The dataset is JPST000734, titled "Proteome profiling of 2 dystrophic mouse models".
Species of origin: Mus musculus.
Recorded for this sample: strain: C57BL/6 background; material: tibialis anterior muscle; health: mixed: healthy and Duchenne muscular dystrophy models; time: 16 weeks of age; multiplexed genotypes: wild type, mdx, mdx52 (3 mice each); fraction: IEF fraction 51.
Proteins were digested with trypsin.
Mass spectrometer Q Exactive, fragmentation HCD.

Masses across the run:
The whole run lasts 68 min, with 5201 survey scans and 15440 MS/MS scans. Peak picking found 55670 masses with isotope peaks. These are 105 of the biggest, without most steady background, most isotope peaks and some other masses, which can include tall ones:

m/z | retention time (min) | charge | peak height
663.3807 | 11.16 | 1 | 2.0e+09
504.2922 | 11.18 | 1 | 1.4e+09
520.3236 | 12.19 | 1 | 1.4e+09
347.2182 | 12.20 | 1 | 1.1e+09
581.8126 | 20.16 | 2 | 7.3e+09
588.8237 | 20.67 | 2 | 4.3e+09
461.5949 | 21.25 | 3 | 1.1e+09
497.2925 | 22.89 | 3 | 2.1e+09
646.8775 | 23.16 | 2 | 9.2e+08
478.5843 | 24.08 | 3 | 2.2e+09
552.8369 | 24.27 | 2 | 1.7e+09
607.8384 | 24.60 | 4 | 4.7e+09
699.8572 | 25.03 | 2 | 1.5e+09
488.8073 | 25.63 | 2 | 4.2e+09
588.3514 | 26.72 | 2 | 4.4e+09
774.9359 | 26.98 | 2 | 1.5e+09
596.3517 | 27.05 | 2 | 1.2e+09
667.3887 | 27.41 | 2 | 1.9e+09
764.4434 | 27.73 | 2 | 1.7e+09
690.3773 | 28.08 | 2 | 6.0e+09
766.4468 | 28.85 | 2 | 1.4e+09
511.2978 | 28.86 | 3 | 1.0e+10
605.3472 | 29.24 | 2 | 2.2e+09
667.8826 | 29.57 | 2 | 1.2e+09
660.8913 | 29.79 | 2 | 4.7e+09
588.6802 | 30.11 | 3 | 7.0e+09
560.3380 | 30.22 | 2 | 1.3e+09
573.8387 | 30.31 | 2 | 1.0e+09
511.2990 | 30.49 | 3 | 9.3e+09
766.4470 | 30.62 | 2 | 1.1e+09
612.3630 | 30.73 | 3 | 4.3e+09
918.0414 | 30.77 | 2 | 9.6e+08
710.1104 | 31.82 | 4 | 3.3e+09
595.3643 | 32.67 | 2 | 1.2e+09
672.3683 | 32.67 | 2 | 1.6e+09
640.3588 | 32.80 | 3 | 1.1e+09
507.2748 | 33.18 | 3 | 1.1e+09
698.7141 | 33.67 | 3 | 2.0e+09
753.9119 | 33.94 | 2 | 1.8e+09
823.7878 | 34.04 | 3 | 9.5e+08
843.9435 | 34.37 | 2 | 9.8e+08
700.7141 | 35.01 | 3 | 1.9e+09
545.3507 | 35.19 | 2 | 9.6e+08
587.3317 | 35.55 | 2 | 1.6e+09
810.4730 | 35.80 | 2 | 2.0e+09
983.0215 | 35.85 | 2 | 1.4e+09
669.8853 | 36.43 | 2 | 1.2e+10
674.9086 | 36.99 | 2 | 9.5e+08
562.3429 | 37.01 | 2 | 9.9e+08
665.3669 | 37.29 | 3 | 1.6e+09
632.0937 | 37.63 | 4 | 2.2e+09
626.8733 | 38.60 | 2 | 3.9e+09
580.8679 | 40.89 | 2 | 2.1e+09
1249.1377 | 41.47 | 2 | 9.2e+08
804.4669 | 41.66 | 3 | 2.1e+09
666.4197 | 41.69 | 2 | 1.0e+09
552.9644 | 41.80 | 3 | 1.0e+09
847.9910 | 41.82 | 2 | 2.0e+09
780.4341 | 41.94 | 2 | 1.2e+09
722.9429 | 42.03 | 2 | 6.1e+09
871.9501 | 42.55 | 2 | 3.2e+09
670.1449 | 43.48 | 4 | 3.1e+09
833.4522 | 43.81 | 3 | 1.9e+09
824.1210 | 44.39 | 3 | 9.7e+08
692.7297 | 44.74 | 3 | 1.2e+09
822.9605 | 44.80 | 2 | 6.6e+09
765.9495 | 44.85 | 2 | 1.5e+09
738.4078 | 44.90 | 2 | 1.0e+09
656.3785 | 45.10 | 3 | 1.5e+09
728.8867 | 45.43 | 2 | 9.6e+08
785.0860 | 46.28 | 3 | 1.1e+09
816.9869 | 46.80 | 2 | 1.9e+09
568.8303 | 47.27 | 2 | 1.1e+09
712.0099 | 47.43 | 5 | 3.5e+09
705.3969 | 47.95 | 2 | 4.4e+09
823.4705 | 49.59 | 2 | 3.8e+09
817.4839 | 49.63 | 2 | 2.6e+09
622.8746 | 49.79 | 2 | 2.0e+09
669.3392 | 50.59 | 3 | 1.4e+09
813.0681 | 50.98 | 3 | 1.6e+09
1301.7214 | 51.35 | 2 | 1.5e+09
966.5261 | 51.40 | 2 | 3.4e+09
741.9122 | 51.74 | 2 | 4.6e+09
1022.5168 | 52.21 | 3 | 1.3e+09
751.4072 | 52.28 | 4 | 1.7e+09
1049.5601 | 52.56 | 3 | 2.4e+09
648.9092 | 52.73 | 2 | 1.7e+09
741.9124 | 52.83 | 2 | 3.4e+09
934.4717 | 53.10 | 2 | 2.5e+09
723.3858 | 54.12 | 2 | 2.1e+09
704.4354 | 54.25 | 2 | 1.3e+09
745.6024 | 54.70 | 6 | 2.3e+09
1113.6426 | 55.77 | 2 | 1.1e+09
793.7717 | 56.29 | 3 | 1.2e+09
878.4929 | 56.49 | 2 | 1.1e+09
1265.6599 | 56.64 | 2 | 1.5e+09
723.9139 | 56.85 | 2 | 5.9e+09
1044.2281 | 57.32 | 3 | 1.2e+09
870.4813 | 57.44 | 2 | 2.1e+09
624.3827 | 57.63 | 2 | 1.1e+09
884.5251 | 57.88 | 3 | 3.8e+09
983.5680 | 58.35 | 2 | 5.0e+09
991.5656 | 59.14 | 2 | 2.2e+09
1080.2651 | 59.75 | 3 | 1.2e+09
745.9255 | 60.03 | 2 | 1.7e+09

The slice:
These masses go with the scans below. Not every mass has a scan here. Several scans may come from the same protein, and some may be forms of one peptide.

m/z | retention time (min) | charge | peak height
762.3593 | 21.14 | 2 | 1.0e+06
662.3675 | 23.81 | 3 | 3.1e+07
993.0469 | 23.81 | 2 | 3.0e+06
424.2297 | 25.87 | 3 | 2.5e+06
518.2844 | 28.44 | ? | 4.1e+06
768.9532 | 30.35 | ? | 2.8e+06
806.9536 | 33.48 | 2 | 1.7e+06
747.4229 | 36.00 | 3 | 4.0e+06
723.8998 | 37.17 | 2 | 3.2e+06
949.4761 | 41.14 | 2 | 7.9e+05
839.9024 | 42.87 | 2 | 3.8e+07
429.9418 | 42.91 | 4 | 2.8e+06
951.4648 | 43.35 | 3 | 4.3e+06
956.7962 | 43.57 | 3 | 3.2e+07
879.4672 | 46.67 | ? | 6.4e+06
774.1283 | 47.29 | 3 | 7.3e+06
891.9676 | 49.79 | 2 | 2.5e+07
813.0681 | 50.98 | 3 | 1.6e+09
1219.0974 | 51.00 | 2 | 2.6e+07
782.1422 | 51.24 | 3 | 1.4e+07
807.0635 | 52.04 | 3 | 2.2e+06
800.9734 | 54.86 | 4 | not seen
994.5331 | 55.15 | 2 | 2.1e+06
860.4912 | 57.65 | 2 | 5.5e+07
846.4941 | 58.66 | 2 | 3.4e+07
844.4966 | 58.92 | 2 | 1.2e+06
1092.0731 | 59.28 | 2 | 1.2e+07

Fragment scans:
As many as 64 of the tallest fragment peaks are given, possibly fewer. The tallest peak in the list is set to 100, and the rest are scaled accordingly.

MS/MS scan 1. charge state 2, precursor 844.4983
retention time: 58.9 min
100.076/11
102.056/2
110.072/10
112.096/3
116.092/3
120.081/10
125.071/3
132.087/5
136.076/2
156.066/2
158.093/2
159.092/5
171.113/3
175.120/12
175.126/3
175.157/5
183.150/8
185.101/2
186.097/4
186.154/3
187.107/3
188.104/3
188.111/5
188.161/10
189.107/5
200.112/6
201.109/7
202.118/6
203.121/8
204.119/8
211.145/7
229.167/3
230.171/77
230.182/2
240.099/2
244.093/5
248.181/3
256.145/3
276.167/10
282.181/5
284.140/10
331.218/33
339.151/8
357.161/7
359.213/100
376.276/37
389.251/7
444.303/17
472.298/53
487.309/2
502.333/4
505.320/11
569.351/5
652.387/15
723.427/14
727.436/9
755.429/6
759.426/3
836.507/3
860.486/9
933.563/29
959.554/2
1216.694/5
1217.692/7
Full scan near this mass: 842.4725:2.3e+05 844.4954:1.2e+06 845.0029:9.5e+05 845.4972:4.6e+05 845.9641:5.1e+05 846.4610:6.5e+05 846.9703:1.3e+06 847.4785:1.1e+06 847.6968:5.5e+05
Fragment assignments: 376.28 is y1; 505.32 is y2; 652.39 is y3; 723.43 is y4; 836.51 is y5; 933.56 is y6; 1216.69 is y8; 359.21 is b1; 472.30 is b2; 569.35 is b3; 755.43 is b4; 487.31 is y2-H2O; 331.22 is a1; 444.30 is a2; 727.44 is a4; 183.15 is int(LP-CO); 211.15 is int(LP); 256.15 is int(PW-CO); 282.18 is int(PLA); 284.14 is int(PW); 102.06 is imm E; 120.08 is imm F; 159.09 is imm W; 230.17 is tag ion; 1217.69 is y8 M+1
Proposed peptide: [TMT6plex]-ELPWPLAFEK[TMT6plex] (confidence 99%)
Protein: Dipeptidyl peptidase 3 (Dpp3, Q99KK7)

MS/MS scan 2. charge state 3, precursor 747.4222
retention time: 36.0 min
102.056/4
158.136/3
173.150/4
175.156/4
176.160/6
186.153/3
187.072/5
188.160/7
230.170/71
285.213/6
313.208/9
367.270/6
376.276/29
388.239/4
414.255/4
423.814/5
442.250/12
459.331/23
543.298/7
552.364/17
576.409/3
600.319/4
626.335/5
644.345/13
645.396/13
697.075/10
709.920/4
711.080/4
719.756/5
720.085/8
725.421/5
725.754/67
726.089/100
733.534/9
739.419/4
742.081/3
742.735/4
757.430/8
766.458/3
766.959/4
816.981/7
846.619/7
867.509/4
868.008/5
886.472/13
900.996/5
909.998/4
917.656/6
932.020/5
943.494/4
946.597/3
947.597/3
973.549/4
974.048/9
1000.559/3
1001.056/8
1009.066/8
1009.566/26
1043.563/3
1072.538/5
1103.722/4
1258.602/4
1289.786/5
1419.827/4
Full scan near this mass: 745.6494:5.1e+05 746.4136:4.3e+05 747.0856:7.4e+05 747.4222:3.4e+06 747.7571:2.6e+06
Fragment assignments: 376.28 is y1; 733.53 is y2; 367.27 is y2²⁺; 846.62 is y3; 423.81 is y3²⁺; 917.66 is y4; 459.33 is y4²⁺; 1103.72 is y6; 552.36 is y6²⁺; 1289.79 is y8; 645.40 is y8²⁺; 709.92 is y9²⁺; 766.46 is y10²⁺; 816.98 is y11²⁺; 867.51 is y12²⁺; 932.02 is y13²⁺; 442.25 is b2-CH4SO; 543.30 is b3-CH4SO; 644.35 is b4-CH4SO; 757.43 is b5-CH4SO; 886.47 is b6-CH4SO; 943.49 is b7-CH4SO; 1072.54 is b8-CH4SO; 1258.60 is b10-CH4SO; 725.75 is parent-CH4SO³⁺; 102.06 is imm E; 230.17 is tag ion; 726.09 is parent-CH4SO³⁺ M+1; 766.96 is y10²⁺ M+1; 868.01 is y12²⁺ M+1
Proposed peptide: [TMT6plex]-M[Oxidation]ETTIEGEGEALK[TMT6plex]K[TMT6plex] via the M+1 peak (confidence 99%)
Protein: Cordon-bleu protein-like 1 (Cobll1, Q3UMF0)

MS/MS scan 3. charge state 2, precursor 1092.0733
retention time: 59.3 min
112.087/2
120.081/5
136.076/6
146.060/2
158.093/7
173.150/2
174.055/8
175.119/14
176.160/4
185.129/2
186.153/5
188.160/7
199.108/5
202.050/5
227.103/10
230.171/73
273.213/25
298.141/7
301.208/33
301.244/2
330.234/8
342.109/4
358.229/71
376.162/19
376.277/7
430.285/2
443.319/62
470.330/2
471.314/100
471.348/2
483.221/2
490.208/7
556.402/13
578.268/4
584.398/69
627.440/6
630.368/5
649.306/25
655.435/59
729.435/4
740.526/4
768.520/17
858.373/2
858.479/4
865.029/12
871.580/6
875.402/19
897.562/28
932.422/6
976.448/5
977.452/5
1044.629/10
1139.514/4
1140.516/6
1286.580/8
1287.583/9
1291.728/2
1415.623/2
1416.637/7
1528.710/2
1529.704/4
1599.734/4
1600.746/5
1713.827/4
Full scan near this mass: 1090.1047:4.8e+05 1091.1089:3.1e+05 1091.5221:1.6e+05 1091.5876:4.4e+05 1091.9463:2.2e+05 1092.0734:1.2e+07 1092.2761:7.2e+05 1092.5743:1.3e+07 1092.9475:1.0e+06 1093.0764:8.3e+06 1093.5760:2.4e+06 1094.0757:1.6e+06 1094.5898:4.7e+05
Fragment assignments: 175.12 is y1; 578.27 is y4; 649.31 is y5; 875.40 is y7; 976.45 is y8; 1139.51 is y9; 1286.58 is y10; 1415.62 is y11; 1528.71 is y12; 1599.73 is y13; 301.21 is b1; 358.23 is b2; 471.31 is b3; 584.40 is b4; 655.44 is b5; 768.52 is b6; 897.56 is b7; 1044.63 is b8; 158.09 is y1-NH3; 376.16 is y2-NH3; 490.21 is y3-NH3; 858.37 is y7-NH3; 273.21 is a1; 330.23 is a2; 443.32 is a3; 556.40 is a4; 627.44 is a5; 740.53 is a6; 185.13 is int(LA); 199.11 is int(TP); 227.10 is int(PE); 298.14 is int(PEA); 483.22 is int(PEAAN); 112.09 is imm R-NH3; 120.08 is imm F; 136.08 is imm Y; 230.17 is tag ion; 977.45 is y8 M+1; 1287.58 is y10 M+1; 1600.75 is y13 M+1
Proposed peptide: [TMT6plex]-AGLLALEFYTPEAANW[Dioxidation]R (confidence 90%)
Protein: Dipeptidyl peptidase 3 (Dpp3, Q99KK7)

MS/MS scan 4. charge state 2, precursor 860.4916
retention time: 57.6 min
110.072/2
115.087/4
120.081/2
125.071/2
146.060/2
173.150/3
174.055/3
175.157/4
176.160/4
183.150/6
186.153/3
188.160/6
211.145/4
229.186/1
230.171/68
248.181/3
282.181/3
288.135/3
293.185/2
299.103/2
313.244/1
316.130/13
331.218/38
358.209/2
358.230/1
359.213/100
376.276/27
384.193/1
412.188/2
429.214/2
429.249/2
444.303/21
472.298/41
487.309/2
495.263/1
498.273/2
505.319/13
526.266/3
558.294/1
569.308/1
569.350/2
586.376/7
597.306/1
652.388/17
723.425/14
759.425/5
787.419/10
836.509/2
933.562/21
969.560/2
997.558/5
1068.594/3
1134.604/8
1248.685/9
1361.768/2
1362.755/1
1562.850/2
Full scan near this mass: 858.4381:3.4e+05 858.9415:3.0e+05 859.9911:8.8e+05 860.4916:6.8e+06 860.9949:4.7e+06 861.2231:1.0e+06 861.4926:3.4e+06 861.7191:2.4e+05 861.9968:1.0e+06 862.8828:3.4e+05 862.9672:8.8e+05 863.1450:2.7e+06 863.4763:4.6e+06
Against scan 1, this peptide measures about 31.99 Da heavier. Recurring here: scan 1's b2, b3, y1, y2, y3, y4, y5 and y6. Shifted by that mass: scan 1's b4 to 787.42, y8 to 1248.69.
Fragment assignments: 376.28 is y1; 505.32 is y2; 652.39 is y3; 723.43 is y4; 836.51 is y5; 933.56 is y6; 1248.69 is y8; 1361.77 is y9; 359.21 is b1; 472.30 is b2; 569.35 is b3; 787.42 is b4; 997.56 is b6; 1068.59 is b7; 487.31 is y2-H2O; 1134.60 is y7-NH3; 331.22 is a1; 444.30 is a2; 759.43 is a4; 969.56 is a6; 183.15 is int(LP-CO); 211.15 is int(LP); 282.18 is int(PLA); 288.14 is int(PW[Dioxidation]-CO); 316.13 is int(PW[Dioxidation]); 429.21 is int(LPW[Dioxidation]); 429.25 is int(PLAF); 526.27 is int(LPW[Dioxidation]P); 558.29 is int(PLAFE); 597.31 is int(PW[Dioxidation]PLA); 120.08 is imm F; 230.17 is tag ion
Proposed peptide: [TMT6plex]-ELPW[Dioxidation]PLAFEK[TMT6plex] (confidence 90%)
Protein: Dipeptidyl peptidase 3 (Dpp3, Q99KK7)

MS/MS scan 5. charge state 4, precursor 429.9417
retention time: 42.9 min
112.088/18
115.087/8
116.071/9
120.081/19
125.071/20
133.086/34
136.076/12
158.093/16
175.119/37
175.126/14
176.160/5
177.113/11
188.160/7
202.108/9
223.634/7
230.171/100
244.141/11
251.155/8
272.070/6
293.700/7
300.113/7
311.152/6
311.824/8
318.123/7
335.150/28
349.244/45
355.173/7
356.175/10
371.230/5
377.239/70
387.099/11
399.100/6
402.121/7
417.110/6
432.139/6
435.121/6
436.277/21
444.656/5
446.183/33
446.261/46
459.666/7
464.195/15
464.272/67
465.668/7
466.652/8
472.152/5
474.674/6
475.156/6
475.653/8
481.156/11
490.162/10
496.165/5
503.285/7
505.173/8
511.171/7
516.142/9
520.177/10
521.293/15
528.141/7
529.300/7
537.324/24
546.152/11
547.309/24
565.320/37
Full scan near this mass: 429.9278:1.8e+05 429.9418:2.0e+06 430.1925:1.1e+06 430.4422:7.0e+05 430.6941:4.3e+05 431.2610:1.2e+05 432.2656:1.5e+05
Fragment assignments: 175.12 is y1; 335.15 is y2; 464.20 is y3; 520.18 is y8²⁺; 377.24 is b1; 464.27 is b2; 565.32 is b3; 158.09 is y1-NH3; 318.12 is y2-NH3; 446.18 is y3-H2O; 432.14 is y6-H2O²⁺; 475.65 is y7-H2O²⁺; 511.17 is y8-H2O²⁺; 446.26 is b2-H2O; 547.31 is b3-H2O; 349.24 is a1; 436.28 is a2; 537.32 is a3; 112.09 is imm R-NH3; 120.08 is imm F; 136.08 is imm Y; 230.17 is tag ion
Proposed peptide: [TMT6plex]-FSTIASSYEEC[Carbamidomethyl]R, carrying a calcium ion in place of two protons (+37.947 Da) at an undetermined site (confidence 90%)
Protein: Dipeptidyl peptidase 3 (Dpp3, Q99KK7)

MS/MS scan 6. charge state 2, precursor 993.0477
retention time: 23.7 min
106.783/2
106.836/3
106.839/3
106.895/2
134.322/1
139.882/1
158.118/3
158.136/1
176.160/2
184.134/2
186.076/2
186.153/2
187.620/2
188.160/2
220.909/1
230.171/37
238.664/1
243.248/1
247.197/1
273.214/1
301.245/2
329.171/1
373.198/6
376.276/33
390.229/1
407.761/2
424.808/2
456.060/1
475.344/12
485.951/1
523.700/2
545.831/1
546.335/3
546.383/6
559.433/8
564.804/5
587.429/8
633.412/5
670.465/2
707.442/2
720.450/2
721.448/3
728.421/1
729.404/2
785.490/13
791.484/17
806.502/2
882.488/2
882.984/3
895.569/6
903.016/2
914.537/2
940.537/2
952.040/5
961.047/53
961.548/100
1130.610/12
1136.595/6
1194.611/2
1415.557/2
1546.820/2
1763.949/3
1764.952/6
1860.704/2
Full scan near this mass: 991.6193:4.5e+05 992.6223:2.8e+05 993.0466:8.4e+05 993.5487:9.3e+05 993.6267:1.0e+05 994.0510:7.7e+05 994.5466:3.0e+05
Fragment assignments: 376.28 is y1; 475.34 is y2; 546.38 is y3; 633.41 is y4; 720.45 is y5; 791.48 is y6; 1136.60 is y9; 587.43 is b1; 1194.61 is b6; 670.47 is b2-CH4SO; 785.49 is b3-CH4SO; 914.54 is b4-CH4SO; 1130.61 is b6-CH4SO; 559.43 is a1; 961.05 is parent-CH4SO²⁺; 230.17 is tag ion; 961.55 is parent-CH4SO²⁺ M+1
Proposed peptide: [TMT6plex]-K[TMT6plex]M[Oxidation]DETDASSAVK[TMT6plex] (confidence 99%)
Protein: TAR DNA-binding protein 43 (Tardbp, Q921F2)

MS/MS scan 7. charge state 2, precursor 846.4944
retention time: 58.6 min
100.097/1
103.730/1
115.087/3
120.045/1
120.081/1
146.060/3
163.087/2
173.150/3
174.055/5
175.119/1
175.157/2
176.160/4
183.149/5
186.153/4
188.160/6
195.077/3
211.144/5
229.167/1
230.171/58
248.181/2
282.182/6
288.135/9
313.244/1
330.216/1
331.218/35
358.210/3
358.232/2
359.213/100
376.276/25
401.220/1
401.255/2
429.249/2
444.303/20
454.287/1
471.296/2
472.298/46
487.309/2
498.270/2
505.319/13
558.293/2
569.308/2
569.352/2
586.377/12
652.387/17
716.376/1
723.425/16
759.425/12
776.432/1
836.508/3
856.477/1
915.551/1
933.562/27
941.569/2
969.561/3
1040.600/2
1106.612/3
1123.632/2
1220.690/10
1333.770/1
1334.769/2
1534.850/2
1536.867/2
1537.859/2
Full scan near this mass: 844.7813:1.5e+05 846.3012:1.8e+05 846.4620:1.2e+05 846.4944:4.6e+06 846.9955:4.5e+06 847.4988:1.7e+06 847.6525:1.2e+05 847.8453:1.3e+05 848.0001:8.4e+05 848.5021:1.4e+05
Against scan 1, the neutral mass is about 3.99 Da heavier. Recurring here: scan 1's b2, b3, y1, y2, y3, y4, y5 and y6. Moved by the same mass: scan 1's b4 to 759.43, y8 to 1220.69.
Fragment assignments: 376.28 is y1; 505.32 is y2; 652.39 is y3; 723.43 is y4; 836.51 is y5; 933.56 is y6; 1123.63 is y7; 1220.69 is y8; 1333.77 is y9; 359.21 is b1; 472.30 is b2; 569.35 is b3; 759.43 is b4; 856.48 is b5; 969.56 is b6; 1040.60 is b7; 487.31 is y2-H2O; 915.55 is y6-H2O; 1106.61 is y7-NH3; 454.29 is b2-H2O; 331.22 is a1; 444.30 is a2; 941.57 is a6; 183.15 is int(LP-CO); 211.14 is int(LP); 282.18 is int(PLA); 288.14 is int(PW[Trp->Kynurenin]); 401.22 is int(LPW[Trp->Kynurenin]); 429.25 is int(PLAF); 498.27 is int(LPW[Trp->Kynurenin]P); 558.29 is int(PLAFE); 569.31 is int(PW[Trp->Kynurenin]PLA); 716.38 is int(PW[Trp->Kynurenin]PLAF); 120.08 is imm F; 230.17 is tag ion; 1334.77 is y9 M+1
Proposed peptide: [TMT6plex]-ELPW[Trp->Kynurenin]PLAFEK[TMT6plex] (confidence 90%)
Protein: Dipeptidyl peptidase 3 (Dpp3, Q99KK7)

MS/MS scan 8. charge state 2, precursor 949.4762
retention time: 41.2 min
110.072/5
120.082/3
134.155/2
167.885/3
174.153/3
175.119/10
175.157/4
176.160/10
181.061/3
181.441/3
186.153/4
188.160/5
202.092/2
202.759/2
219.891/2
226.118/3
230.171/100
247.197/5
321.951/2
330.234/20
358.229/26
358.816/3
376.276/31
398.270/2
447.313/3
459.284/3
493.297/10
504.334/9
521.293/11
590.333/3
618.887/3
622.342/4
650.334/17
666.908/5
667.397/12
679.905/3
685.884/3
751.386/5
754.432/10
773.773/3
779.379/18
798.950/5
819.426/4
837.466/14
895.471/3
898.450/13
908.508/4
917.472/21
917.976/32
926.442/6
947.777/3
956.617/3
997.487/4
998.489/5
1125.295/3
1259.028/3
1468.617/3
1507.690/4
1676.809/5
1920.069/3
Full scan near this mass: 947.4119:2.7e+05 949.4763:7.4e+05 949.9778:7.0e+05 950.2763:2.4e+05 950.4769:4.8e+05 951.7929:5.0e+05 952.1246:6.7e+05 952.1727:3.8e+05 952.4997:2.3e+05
Fragment assignments: 376.28 is y1; 504.33 is y2; 667.40 is y3; 754.43 is y4; 358.23 is b1; 521.29 is b2; 650.33 is b3; 779.38 is b4; 926.44 is b5; 997.49 is b6; 837.47 is y5-CH4SO; 908.51 is y6-CH4SO; 330.23 is a1; 493.30 is a2; 622.34 is a3; 751.39 is a4; 898.45 is a5; 917.47 is parent-CH4SO²⁺; 120.08 is imm F; 230.17 is tag ion; 917.98 is parent-CH4SO²⁺ M+1; 998.49 is b6 M+1
Proposed peptide: [TMT6plex]-QYEEFAM[Oxidation]SYQK[TMT6plex] (confidence 99%)
Protein: Regulator of nonsense transcripts 2 (Upf2, A2AT37)

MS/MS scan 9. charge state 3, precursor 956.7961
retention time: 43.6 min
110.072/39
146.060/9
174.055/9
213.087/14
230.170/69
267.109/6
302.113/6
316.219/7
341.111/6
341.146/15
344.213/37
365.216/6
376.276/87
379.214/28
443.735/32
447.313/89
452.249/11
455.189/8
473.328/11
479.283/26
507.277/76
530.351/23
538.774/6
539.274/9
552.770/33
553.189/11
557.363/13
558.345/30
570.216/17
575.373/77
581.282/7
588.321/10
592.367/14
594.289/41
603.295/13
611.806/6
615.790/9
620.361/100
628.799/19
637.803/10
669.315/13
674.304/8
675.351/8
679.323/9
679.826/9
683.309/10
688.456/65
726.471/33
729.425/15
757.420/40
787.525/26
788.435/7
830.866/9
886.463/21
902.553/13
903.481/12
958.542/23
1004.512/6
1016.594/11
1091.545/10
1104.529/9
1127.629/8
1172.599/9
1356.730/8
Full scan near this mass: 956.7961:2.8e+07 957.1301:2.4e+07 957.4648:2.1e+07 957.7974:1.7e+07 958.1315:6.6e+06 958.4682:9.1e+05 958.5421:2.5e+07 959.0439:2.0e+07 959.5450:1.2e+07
Fragment assignments: 376.28 is y1; 447.31 is y2; 575.37 is y3; 688.46 is y4; 787.53 is y5; 902.55 is y6; 1016.59 is y7; 1356.73 is y10; 344.21 is b1; 507.28 is b2; 620.36 is b3; 757.42 is b4; 379.21 is b4²⁺; 886.46 is b5; 443.74 is b5²⁺; 1104.53 is b6; 552.77 is b6²⁺; 603.30 is b7²⁺; 683.31 is b8²⁺; 557.36 is y3-H2O; 558.35 is y3-NH3; 1127.63 is y8-NH3; 594.29 is b7-H2O²⁺; 674.30 is b8-H2O²⁺; 316.22 is a1; 479.28 is a2; 592.37 is a3; 729.43 is a4; 213.09 is int(PD); 267.11 is int(HE); 341.15 is int(PDQ); 455.19 is int(PDQN); 570.22 is int(PDQND); 110.07 is imm H; 230.17 is tag ion
Proposed peptide: [TMT6plex]-NYLHEW[Dioxidation]TC[Carbamidomethyl]M[Oxidation]PDQNDVIQAK[TMT6plex] (confidence 90%)
Protein: Nebulin (Neb, A0A571BF58)

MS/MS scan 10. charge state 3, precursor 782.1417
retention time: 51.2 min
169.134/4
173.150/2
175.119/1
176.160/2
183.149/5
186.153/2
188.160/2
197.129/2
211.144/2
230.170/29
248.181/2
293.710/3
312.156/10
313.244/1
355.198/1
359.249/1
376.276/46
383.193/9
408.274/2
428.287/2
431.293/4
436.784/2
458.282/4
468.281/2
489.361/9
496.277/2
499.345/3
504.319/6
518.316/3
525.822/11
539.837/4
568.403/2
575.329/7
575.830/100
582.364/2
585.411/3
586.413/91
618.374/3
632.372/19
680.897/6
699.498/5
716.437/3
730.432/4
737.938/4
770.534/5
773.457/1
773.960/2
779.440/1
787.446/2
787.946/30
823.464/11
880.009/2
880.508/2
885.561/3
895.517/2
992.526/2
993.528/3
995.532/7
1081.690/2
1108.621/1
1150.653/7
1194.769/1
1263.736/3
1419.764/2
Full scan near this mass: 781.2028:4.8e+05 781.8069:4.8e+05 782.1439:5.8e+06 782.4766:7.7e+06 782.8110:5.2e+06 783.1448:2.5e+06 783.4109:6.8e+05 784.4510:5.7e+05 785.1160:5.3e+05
Fragment assignments: 376.28 is y1; 489.36 is y2; 586.41 is y3; 293.71 is y3²⁺; 699.50 is y4; 770.53 is y5; 885.56 is y6; 1081.69 is y8; 1194.77 is y9; 458.28 is b1; 408.27 is b2²⁺; 436.78 is b3²⁺; 518.32 is b4²⁺; 1150.65 is b5; 575.83 is b5²⁺; 1263.74 is b6; 632.37 is b6²⁺; 680.90 is b7²⁺; 730.43 is b8²⁺; 787.95 is b9²⁺; 823.46 is b10²⁺; 880.01 is b11²⁺; 359.25 is y1-NH3; 568.40 is y3-H2O; 779.44 is b9-NH3²⁺; 169.13 is int(PV-CO); 183.15 is int(LP-CO); 197.13 is int(PV); 211.14 is int(LP); 312.16 is int(PVD); 383.19 is int(PVDA); 496.28 is int(PVDAI); 230.17 is tag ion; 880.51 is b11²⁺ M+1
Proposed peptide: [TMT6plex]-K[Succinyl]K[TMT6plex]GYDLPVDAIPIK[TMT6plex] (confidence 90%)
Protein: Nebulin (Neb, A0A571BF58)

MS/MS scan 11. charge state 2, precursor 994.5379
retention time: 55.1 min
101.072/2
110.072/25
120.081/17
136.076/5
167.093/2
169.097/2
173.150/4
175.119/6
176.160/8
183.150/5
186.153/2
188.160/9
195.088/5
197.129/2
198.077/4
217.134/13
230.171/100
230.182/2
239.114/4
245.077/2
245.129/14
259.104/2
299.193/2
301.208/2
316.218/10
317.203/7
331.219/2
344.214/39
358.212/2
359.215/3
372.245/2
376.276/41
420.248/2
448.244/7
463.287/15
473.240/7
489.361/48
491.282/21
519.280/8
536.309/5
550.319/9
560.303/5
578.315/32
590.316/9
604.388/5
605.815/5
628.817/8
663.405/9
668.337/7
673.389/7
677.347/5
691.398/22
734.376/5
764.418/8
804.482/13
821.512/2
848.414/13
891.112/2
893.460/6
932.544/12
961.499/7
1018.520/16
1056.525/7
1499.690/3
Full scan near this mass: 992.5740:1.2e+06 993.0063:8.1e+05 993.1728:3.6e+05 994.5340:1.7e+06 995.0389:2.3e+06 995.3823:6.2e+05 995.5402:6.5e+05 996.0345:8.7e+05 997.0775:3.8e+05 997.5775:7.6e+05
Fragment assignments: 376.28 is y1; 489.36 is y2; 604.39 is y3; 764.42 is y4; 893.46 is y5; 1056.53 is y6; 344.21 is b1; 491.28 is b2; 578.32 is b3; 691.40 is b4; 804.48 is b5; 932.54 is b6; 560.30 is b3-H2O; 673.39 is b4-H2O; 316.22 is a1; 463.29 is a2; 550.32 is a3; 663.41 is a4; 101.07 is imm Q; 120.08 is imm F; 136.08 is imm Y; 230.17 is tag ion
Proposed peptide: [TMT6plex]-NFSLLQYQ[Deamidated]C[Carbamidomethyl]DLK[TMT6plex] (confidence 99%)
Protein: Nebulin (Neb, A0A571BF58)

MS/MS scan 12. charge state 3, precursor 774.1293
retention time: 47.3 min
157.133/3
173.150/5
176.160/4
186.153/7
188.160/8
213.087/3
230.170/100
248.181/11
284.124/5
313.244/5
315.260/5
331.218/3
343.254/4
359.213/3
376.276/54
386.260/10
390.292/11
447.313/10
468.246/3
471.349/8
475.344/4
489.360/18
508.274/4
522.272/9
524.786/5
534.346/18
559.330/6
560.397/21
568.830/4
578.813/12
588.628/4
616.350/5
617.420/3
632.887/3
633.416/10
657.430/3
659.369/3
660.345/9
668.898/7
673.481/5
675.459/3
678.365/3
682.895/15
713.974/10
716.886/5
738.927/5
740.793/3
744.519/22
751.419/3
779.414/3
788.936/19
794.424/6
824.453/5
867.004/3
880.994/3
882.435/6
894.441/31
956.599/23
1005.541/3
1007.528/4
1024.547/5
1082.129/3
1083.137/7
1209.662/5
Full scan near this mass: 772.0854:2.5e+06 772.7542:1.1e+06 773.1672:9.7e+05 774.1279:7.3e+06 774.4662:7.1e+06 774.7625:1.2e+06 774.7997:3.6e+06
Fragment assignments: 376.28 is y1; 489.36 is y2; 560.40 is y3; 673.48 is y4; 744.52 is y5; 956.60 is y7; 657.43 is y8²⁺; 713.97 is y9²⁺; 331.22 is b1; 559.33 is b2; 616.35 is b3; 779.41 is b4; 894.44 is b5; 1007.53 is b6; 682.90 is b7²⁺; 788.94 is b9²⁺; 824.45 is b10²⁺; 880.99 is b11²⁺; 471.35 is y2-H2O; 751.42 is a4; 213.09 is int(PD); 284.12 is int(PDA); 468.25 is int(PDAIA); 230.17 is tag ion
Proposed peptide: [TMT6plex]-TK[Succinyl]GYDLK[TMT6plex]PDAIAIK[TMT6plex] (confidence 90%)
Protein: Nebulin (Neb, A0A571BF58)

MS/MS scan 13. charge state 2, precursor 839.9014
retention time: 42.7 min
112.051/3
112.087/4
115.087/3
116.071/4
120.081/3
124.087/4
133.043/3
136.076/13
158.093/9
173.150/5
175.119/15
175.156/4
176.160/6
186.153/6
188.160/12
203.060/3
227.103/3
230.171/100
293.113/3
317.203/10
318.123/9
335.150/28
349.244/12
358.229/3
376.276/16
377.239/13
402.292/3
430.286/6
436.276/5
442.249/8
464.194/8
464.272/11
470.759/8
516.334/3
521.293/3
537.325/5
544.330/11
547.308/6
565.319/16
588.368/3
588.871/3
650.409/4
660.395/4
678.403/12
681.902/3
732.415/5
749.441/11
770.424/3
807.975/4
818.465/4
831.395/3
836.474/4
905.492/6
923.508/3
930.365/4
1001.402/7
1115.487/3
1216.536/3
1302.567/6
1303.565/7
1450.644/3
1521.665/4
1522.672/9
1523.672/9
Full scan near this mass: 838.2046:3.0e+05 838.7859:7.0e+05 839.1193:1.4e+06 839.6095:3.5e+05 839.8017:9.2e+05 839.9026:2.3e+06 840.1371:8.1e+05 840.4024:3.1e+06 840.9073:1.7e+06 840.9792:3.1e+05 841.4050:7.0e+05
Relative to scan 5, this peptide measures about 37.95 Da lighter. The peaks in common include scan 5's b1, b2, b3, y1, y2 and y3.
Fragment assignments: 175.12 is y1; 335.15 is y2; 464.19 is y3; 930.37 is y7; 1001.40 is y8; 1302.57 is y11; 377.24 is b1; 464.27 is b2; 565.32 is b3; 678.40 is b4; 749.44 is b5; 836.47 is b6; 923.51 is b7; 158.09 is y1-NH3; 318.12 is y2-NH3; 547.31 is b3-H2O; 660.40 is b4-H2O; 818.47 is b6-H2O; 905.49 is b7-H2O; 349.24 is a1; 436.28 is a2; 537.33 is a3; 650.41 is a4; 831.40 is parent-NH3²⁺; 293.11 is int(YE); 112.09 is imm R-NH3; 120.08 is imm F; 133.04 is imm C(cam); 136.08 is imm Y; 230.17 is tag ion; 1303.57 is y11 M+1
Proposed peptide: [TMT6plex]-FSTIASSYEEC[Carbamidomethyl]R (confidence 99%)
Protein: Dipeptidyl peptidase 3 (Dpp3, Q99KK7)

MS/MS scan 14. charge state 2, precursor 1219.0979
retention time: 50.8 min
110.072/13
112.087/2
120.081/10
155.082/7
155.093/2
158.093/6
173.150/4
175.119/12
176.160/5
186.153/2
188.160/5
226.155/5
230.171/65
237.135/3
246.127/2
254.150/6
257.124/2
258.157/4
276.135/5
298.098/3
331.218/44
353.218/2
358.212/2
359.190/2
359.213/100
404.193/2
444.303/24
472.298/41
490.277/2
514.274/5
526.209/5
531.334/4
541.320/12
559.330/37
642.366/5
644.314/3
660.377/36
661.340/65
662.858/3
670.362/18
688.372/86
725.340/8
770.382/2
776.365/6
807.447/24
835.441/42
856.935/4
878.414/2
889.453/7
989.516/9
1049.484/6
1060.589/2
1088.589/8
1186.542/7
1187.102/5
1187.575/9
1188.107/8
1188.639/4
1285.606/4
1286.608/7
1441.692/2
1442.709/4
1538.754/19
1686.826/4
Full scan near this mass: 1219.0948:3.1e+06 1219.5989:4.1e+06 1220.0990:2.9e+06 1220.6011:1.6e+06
Fragment assignments: 175.12 is y1; 725.34 is y5; 359.21 is b1; 472.30 is b2; 559.33 is b3; 688.37 is b4; 835.44 is b5; 989.52 is b7; 1088.59 is b8; 662.86 is b10²⁺; 856.94 is b13²⁺; 158.09 is y1-NH3; 258.16 is y2-CH4SO; 514.27 is y4-CH4SO; 661.34 is y5-CH4SO; 776.37 is y6-CH4SO; 889.45 is y7-CH4SO; 1049.48 is y8-CH4SO; 1186.54 is y9-CH4SO; 1285.61 is y10-CH4SO; 1538.75 is y13-CH4SO; 541.32 is b3-H2O; 670.36 is b4-H2O; 331.22 is a1; 444.30 is a2; 531.33 is a3; 660.38 is a4; 807.45 is a5; 1060.59 is a8; 1187.10 is parent-CH4SO²⁺; 155.08 is int(PG); 237.14 is int(VH); 254.15 is int(PGV); 257.12 is int(QQ); 276.14 is int(FQ); 298.10 is int(HC[Carbamidomethyl]); 353.22 is int(PGVV); 404.19 is int(FQQ); 490.28 is int(PGVVH); 526.21 is int(HC[Carbamidomethyl]LD); 110.07 is imm H; 112.09 is imm R-NH3; 120.08 is imm F; 230.17 is tag ion; 1286.61 is y10-CH4SO M+1
Proposed peptide: [TMT6plex]-EISEFPGVVHC[Carbamidomethyl]LDFQQM[Oxidation]R (confidence 99%)
Protein: Nebulin (Neb, A0A571BF58)

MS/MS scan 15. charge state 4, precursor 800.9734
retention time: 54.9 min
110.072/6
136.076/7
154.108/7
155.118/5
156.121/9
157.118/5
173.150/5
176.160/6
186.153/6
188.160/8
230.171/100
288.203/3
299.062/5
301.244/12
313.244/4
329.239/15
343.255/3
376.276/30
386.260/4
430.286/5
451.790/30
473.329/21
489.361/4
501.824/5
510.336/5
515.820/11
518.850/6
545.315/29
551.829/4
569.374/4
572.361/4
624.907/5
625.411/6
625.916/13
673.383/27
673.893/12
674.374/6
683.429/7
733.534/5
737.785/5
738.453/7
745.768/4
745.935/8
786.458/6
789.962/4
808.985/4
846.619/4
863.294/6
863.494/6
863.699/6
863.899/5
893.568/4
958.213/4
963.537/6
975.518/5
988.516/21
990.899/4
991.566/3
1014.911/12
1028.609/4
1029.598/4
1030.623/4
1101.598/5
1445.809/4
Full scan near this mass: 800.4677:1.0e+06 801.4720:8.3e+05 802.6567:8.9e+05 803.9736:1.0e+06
Fragment assignments: 376.28 is y1; 489.36 is y2; 893.57 is y5; 451.79 is b4²⁺; 1030.62 is b5; 515.82 is b5²⁺; 572.36 is b6²⁺; 991.57 is y6-NH3; 863.49 is y10-NH3²⁺; 136.08 is imm Y; 230.17 is tag ion
Proposed peptide: [TMT6plex]-K[TMT6plex]VTDQISDIVYK[TMT6plex]DDLTW[Trp->Kynurenin]LK[TMT6plex] (confidence 35%)
Protein: Nebulin (Neb, A0A571BF58), if the peptide is right

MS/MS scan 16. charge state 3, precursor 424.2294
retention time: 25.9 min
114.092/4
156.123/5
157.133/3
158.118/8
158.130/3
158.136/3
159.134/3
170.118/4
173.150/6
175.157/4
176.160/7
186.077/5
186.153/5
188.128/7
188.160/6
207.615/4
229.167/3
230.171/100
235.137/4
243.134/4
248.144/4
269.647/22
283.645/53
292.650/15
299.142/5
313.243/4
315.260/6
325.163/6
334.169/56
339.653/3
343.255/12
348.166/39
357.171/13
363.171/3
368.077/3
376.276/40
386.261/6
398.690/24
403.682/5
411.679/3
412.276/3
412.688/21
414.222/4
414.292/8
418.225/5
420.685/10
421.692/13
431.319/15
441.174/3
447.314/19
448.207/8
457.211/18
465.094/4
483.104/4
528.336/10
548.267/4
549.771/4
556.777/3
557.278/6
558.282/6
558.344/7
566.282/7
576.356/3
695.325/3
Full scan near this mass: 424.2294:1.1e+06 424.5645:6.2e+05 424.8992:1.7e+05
Fragment assignments: 376.28 is y1; 447.31 is y2; 576.36 is y3; 343.26 is b1; 414.29 is b2; 528.34 is b3; 695.33 is b4; 558.34 is y3-H2O; 363.17 is y4-H2O²⁺; 420.69 is y5-NH3²⁺; 315.26 is a1; 418.23 is parent-H2O³⁺; 230.17 is tag ion
Proposed peptide: [TMT6plex]-LANEEAK[TMT6plex], carrying a calcium ion in place of two protons (+37.947 Da) at an undetermined site (confidence 90%)
Protein: Nebulin (Neb, A0A571BF58)

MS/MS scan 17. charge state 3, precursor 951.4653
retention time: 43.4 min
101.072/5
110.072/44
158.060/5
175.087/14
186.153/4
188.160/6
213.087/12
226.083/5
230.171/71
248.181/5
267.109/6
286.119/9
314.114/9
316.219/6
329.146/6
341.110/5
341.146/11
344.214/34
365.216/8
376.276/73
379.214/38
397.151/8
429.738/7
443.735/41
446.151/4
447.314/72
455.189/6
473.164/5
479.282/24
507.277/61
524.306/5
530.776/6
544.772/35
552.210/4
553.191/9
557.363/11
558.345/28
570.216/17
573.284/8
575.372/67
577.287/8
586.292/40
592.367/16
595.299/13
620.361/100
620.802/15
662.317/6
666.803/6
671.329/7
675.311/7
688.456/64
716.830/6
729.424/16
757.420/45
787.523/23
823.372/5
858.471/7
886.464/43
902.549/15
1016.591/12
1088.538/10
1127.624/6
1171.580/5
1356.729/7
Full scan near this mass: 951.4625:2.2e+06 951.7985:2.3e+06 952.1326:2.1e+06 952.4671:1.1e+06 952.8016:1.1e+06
Relative to scan 9, the neutral mass is about 15.99 Da lighter. Shared peaks include scan 9's y1, y2, y3, y4, y5, y6, y7 and y10. Shifted by that mass, divided by the ion's charge: that scan's b6 to 1088.54, b6²⁺ to 544.77, b7²⁺ to 595.30, b8²⁺ to 675.31.
Fragment assignments: 376.28 is y1; 447.31 is y2; 575.37 is y3; 688.46 is y4; 787.52 is y5; 902.55 is y6; 1016.59 is y7; 1356.73 is y10; 344.21 is b1; 507.28 is b2; 620.36 is b3; 757.42 is b4; 379.21 is b4²⁺; 886.46 is b5; 443.74 is b5²⁺; 1088.54 is b6; 544.77 is b6²⁺; 595.30 is b7²⁺; 675.31 is b8²⁺; 557.36 is y3-H2O; 558.35 is y3-NH3; 1127.62 is y8-NH3; 1171.58 is b7-H2O; 586.29 is b7-H2O²⁺; 666.80 is b8-NH3²⁺; 316.22 is a1; 479.28 is a2; 592.37 is a3; 729.42 is a4; 858.47 is a5; 213.09 is int(PD); 267.11 is int(HE); 329.15 is int(NDV); 341.15 is int(PDQ); 455.19 is int(PDQN); 473.16 is int(DQND); 570.22 is int(PDQND); 101.07 is imm Q; 110.07 is imm H; 230.17 is tag ion
Proposed peptide: [TMT6plex]-NYLHEW[Oxidation]TC[Carbamidomethyl]M[Oxidation]PDQNDVIQAK[TMT6plex] (confidence 85%)
Protein: Nebulin (Neb, A0A571BF58)

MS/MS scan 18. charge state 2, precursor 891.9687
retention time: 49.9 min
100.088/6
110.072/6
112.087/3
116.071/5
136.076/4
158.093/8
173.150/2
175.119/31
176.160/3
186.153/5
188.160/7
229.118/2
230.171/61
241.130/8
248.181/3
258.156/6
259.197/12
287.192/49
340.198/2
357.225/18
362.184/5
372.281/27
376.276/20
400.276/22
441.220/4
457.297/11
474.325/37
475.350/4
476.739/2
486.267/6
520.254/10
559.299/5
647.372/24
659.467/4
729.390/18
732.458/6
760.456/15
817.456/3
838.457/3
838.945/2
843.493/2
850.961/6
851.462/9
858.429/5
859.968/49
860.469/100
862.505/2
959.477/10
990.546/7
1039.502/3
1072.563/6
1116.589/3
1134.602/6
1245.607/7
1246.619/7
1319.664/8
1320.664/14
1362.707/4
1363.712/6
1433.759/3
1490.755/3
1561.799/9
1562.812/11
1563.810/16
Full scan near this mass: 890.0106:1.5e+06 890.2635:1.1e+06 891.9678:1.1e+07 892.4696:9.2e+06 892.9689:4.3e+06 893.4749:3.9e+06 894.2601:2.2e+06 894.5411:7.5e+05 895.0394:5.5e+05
Fragment assignments: 175.12 is y1; 287.19 is b1; 400.28 is b2; 457.30 is b3; 647.37 is b4; 760.46 is b5; 990.55 is b7; 1134.60 is b9; 1362.71 is b11; 158.09 is y1-NH3; 258.16 is y2-CH4SO; 357.23 is y3-CH4SO; 486.27 is y4-CH4SO; 729.39 is y7-CH4SO; 858.43 is y8-CH4SO; 959.48 is y9-CH4SO; 1072.56 is y10-CH4SO; 1319.66 is y12-CH4SO; 843.49 is b6-H2O; 1116.59 is b9-H2O; 259.20 is a1; 372.28 is a2; 732.46 is a5; 859.97 is parent-CH4SO²⁺; 112.09 is imm R-NH3; 230.17 is tag ion; 860.47 is parent-CH4SO²⁺ M+1; 1363.71 is b11 M+1
Proposed peptide: [TMT6plex]-GIGW[Trp->Kynurenin]LTEGSVEVM[Oxidation]R (confidence 90%)
Protein: Nebulin (Neb, A0A571BF58)

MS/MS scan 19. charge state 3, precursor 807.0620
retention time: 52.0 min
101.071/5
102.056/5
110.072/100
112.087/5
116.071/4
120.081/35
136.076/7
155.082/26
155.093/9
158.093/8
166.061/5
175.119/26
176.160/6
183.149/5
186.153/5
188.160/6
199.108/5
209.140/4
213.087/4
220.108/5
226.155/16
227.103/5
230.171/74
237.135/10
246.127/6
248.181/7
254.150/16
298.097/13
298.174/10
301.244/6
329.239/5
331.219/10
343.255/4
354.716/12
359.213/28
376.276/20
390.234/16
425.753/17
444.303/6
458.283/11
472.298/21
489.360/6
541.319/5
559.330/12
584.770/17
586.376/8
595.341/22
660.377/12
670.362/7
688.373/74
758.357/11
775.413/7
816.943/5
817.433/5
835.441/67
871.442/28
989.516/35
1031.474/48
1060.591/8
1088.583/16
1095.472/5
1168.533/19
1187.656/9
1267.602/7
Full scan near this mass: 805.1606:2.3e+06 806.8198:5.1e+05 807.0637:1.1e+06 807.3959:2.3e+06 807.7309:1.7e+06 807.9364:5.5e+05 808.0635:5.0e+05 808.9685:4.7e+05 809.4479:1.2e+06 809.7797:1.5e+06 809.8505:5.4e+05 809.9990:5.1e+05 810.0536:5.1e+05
Against scan 14, this peptide measures about 18.02 Da lighter. Recurring here: that scan's b1, b2, b3, b4, b5, b7, b8 and y1.
Fragment assignments: 175.12 is y1; 1095.47 is y8; 359.21 is b1; 472.30 is b2; 559.33 is b3; 688.37 is b4; 835.44 is b5; 989.52 is b7; 1088.58 is b8; 1187.66 is b9; 158.09 is y1-NH3; 758.36 is y6-CH4SO; 871.44 is y7-CH4SO; 1031.47 is y8-CH4SO; 1168.53 is y9-CH4SO; 1267.60 is y10-CH4SO; 541.32 is b3-H2O; 670.36 is b4-H2O; 817.43 is b5-H2O; 331.22 is a1; 444.30 is a2; 660.38 is a4; 1060.59 is a8; 155.08 is int(PG); 209.14 is int(VH-CO); 237.14 is int(VH); 254.15 is int(PGV); 298.10 is int(HC[Carbamidomethyl]); 101.07 is imm Q; 102.06 is imm E; 110.07 is imm H; 112.09 is imm R-NH3; 120.08 is imm F; 230.17 is tag ion
Proposed peptide: [TMT6plex]-EISEFPGVVHC[Carbamidomethyl]LD[Dehydrated]FQQM[Oxidation]R (confidence 80%)
Protein: Nebulin (Neb, A0A571BF58), if the peptide is right

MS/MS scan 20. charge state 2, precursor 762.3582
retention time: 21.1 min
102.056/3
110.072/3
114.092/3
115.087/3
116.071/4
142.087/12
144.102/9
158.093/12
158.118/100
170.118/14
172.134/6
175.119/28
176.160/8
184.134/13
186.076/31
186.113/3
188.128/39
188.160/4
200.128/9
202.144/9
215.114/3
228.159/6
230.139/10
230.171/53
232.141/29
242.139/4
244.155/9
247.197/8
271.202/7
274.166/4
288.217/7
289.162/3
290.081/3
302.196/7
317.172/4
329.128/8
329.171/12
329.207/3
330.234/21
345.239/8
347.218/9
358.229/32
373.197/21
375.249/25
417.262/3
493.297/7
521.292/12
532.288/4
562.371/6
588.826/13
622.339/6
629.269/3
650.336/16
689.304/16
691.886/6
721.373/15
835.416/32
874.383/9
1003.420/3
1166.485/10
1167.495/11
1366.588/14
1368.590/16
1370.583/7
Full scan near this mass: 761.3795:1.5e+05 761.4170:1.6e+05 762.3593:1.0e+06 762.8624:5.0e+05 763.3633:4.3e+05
Fragment assignments: 175.12 is y1; 232.14 is y2; 689.30 is y6; 874.38 is y8; 1003.42 is y9; 1166.49 is y10; 358.23 is b1; 521.29 is b2; 650.34 is b3; 721.37 is b4; 835.42 is b5; 158.09 is y1-NH3; 215.11 is y2-NH3; 330.23 is a1; 493.30 is a2; 622.34 is a3; 329.13 is int(PAC[Carbamidomethyl]); 102.06 is imm E; 230.17 is tag ion; 1167.50 is y10 M+1
Proposed peptide: [TMT6plex]-QYEANPAC[Carbamidomethyl]EGR (confidence 99%)
Protein: Ras-specific guanine nucleotide-releasing factor 2 (Rasgrf2, P70392)

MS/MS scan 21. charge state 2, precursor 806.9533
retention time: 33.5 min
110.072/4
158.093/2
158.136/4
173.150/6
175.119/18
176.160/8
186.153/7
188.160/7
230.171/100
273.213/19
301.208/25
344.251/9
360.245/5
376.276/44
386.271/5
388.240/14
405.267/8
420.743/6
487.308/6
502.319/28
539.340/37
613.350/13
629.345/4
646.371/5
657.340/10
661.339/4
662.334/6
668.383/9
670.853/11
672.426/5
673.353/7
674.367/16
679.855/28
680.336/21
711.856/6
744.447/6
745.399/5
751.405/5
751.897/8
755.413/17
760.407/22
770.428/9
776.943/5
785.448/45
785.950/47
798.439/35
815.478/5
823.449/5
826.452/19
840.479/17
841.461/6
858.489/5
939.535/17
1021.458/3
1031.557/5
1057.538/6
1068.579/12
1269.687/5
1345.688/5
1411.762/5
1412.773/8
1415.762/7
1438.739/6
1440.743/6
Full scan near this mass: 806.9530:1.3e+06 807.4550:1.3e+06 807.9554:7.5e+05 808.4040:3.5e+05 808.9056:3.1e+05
Fragment assignments: 376.28 is y1; 539.34 is y2; 668.38 is y3; 755.41 is y4; 826.45 is y5; 939.54 is y6; 1068.58 is y7; 301.21 is b1; 388.24 is b2; 674.37 is b4; 858.49 is b6; 657.34 is b4-NH3; 770.43 is b5-NH3; 840.48 is b6-H2O; 841.46 is b6-NH3; 420.74 is b6-H2O²⁺; 1057.54 is b8-NH3; 273.21 is a1; 360.25 is a2; 646.37 is a4; 798.44 is parent-NH3²⁺; 230.17 is tag ion
Proposed peptide: [TMT6plex]-ASR[Deamidated]EIASEYK[TMT6plex] (confidence 65%)
Protein: Nebulin (Neb, A0A571BF58), if the peptide is right

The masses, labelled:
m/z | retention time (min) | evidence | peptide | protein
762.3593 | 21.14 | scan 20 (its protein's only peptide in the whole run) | [TMT6plex]-QYEANPAC[Carbamidomethyl]EGR | Rasgrf2 (rests on one peptide)
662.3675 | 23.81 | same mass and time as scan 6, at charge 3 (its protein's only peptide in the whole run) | [TMT6plex]-K[TMT6plex]M[Oxidation]DETDASSAVK[TMT6plex] | Tardbp (rests on one peptide)
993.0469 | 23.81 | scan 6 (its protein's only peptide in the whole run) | [TMT6plex]-K[TMT6plex]M[Oxidation]DETDASSAVK[TMT6plex] | Tardbp (rests on one peptide)
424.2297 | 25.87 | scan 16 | [TMT6plex]-LANEEAK[TMT6plex] plus a calcium ion in place of two protons (+37.947 Da), site not determined | Neb
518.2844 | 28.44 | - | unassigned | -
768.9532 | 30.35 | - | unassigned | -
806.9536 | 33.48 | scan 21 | [TMT6plex]-ASR[Deamidated]EIASEYK[TMT6plex] (uncertain) | Neb, if the peptide is right
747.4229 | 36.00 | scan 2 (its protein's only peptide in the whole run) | [TMT6plex]-M[Oxidation]ETTIEGEGEALK[TMT6plex]K[TMT6plex] via the M+1 peak | Cobll1 (rests on one peptide)
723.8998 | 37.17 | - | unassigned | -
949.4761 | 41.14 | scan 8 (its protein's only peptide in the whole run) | [TMT6plex]-QYEEFAM[Oxidation]SYQK[TMT6plex] | Upf2 (rests on one peptide)
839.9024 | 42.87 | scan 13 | [TMT6plex]-FSTIASSYEEC[Carbamidomethyl]R | Dpp3
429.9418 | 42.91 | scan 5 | [TMT6plex]-FSTIASSYEEC[Carbamidomethyl]R with a calcium ion in place of two protons (+37.947 Da) (unlocalised) | Dpp3
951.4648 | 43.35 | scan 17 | [TMT6plex]-NYLHEW[Oxidation]TC[Carbamidomethyl]M[Oxidation]PDQNDVIQAK[TMT6plex] | Neb
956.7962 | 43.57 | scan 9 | [TMT6plex]-NYLHEW[Dioxidation]TC[Carbamidomethyl]M[Oxidation]PDQNDVIQAK[TMT6plex] | Neb
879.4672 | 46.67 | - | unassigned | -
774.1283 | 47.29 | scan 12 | [TMT6plex]-TK[Succinyl]GYDLK[TMT6plex]PDAIAIK[TMT6plex] | Neb
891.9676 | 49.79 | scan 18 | [TMT6plex]-GIGW[Trp->Kynurenin]LTEGSVEVM[Oxidation]R | Neb
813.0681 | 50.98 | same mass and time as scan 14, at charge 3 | [TMT6plex]-EISEFPGVVHC[Carbamidomethyl]LDFQQM[Oxidation]R | Neb
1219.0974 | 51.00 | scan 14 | [TMT6plex]-EISEFPGVVHC[Carbamidomethyl]LDFQQM[Oxidation]R | Neb
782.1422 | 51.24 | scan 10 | [TMT6plex]-K[Succinyl]K[TMT6plex]GYDLPVDAIPIK[TMT6plex] | Neb
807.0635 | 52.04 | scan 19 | [TMT6plex]-EISEFPGVVHC[Carbamidomethyl]LD[Dehydrated]FQQM[Oxidation]R (uncertain) | Neb, if the peptide is right
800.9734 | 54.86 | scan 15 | [TMT6plex]-K[TMT6plex]VTDQISDIVYK[TMT6plex]DDLTW[Trp->Kynurenin]LK[TMT6plex] (only a guess) | Neb, if the peptide is right
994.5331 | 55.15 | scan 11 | [TMT6plex]-NFSLLQYQ[Deamidated]C[Carbamidomethyl]DLK[TMT6plex] | Neb
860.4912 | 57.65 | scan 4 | [TMT6plex]-ELPW[Dioxidation]PLAFEK[TMT6plex] | Dpp3
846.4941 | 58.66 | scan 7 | [TMT6plex]-ELPW[Trp->Kynurenin]PLAFEK[TMT6plex] | Dpp3
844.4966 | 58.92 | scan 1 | [TMT6plex]-ELPWPLAFEK[TMT6plex] | Dpp3
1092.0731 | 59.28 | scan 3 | [TMT6plex]-AGLLALEFYTPEAANW[Dioxidation]R | Dpp3

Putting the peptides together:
- Scans 1, 3, 4, 5, 7 and 13: 3 peptides of Dipeptidyl peptidase 3 (Dpp3, Q99KK7). These scans cover residues 356-365, 499-510 and 549-565 of its 738 residues.
- Scans 9, 10, 11, 12, 14, 16, 17 and 18: 7 peptides of Nebulin (Neb, A0A571BF58). These scans cover residues 1788-1801, 2519-2532, 2998-3004, 4360-4373, 4807-4825, 5235-5252 and 6872-6883 of its 7523 residues. Scans 15, 19 and 21 may belong here too.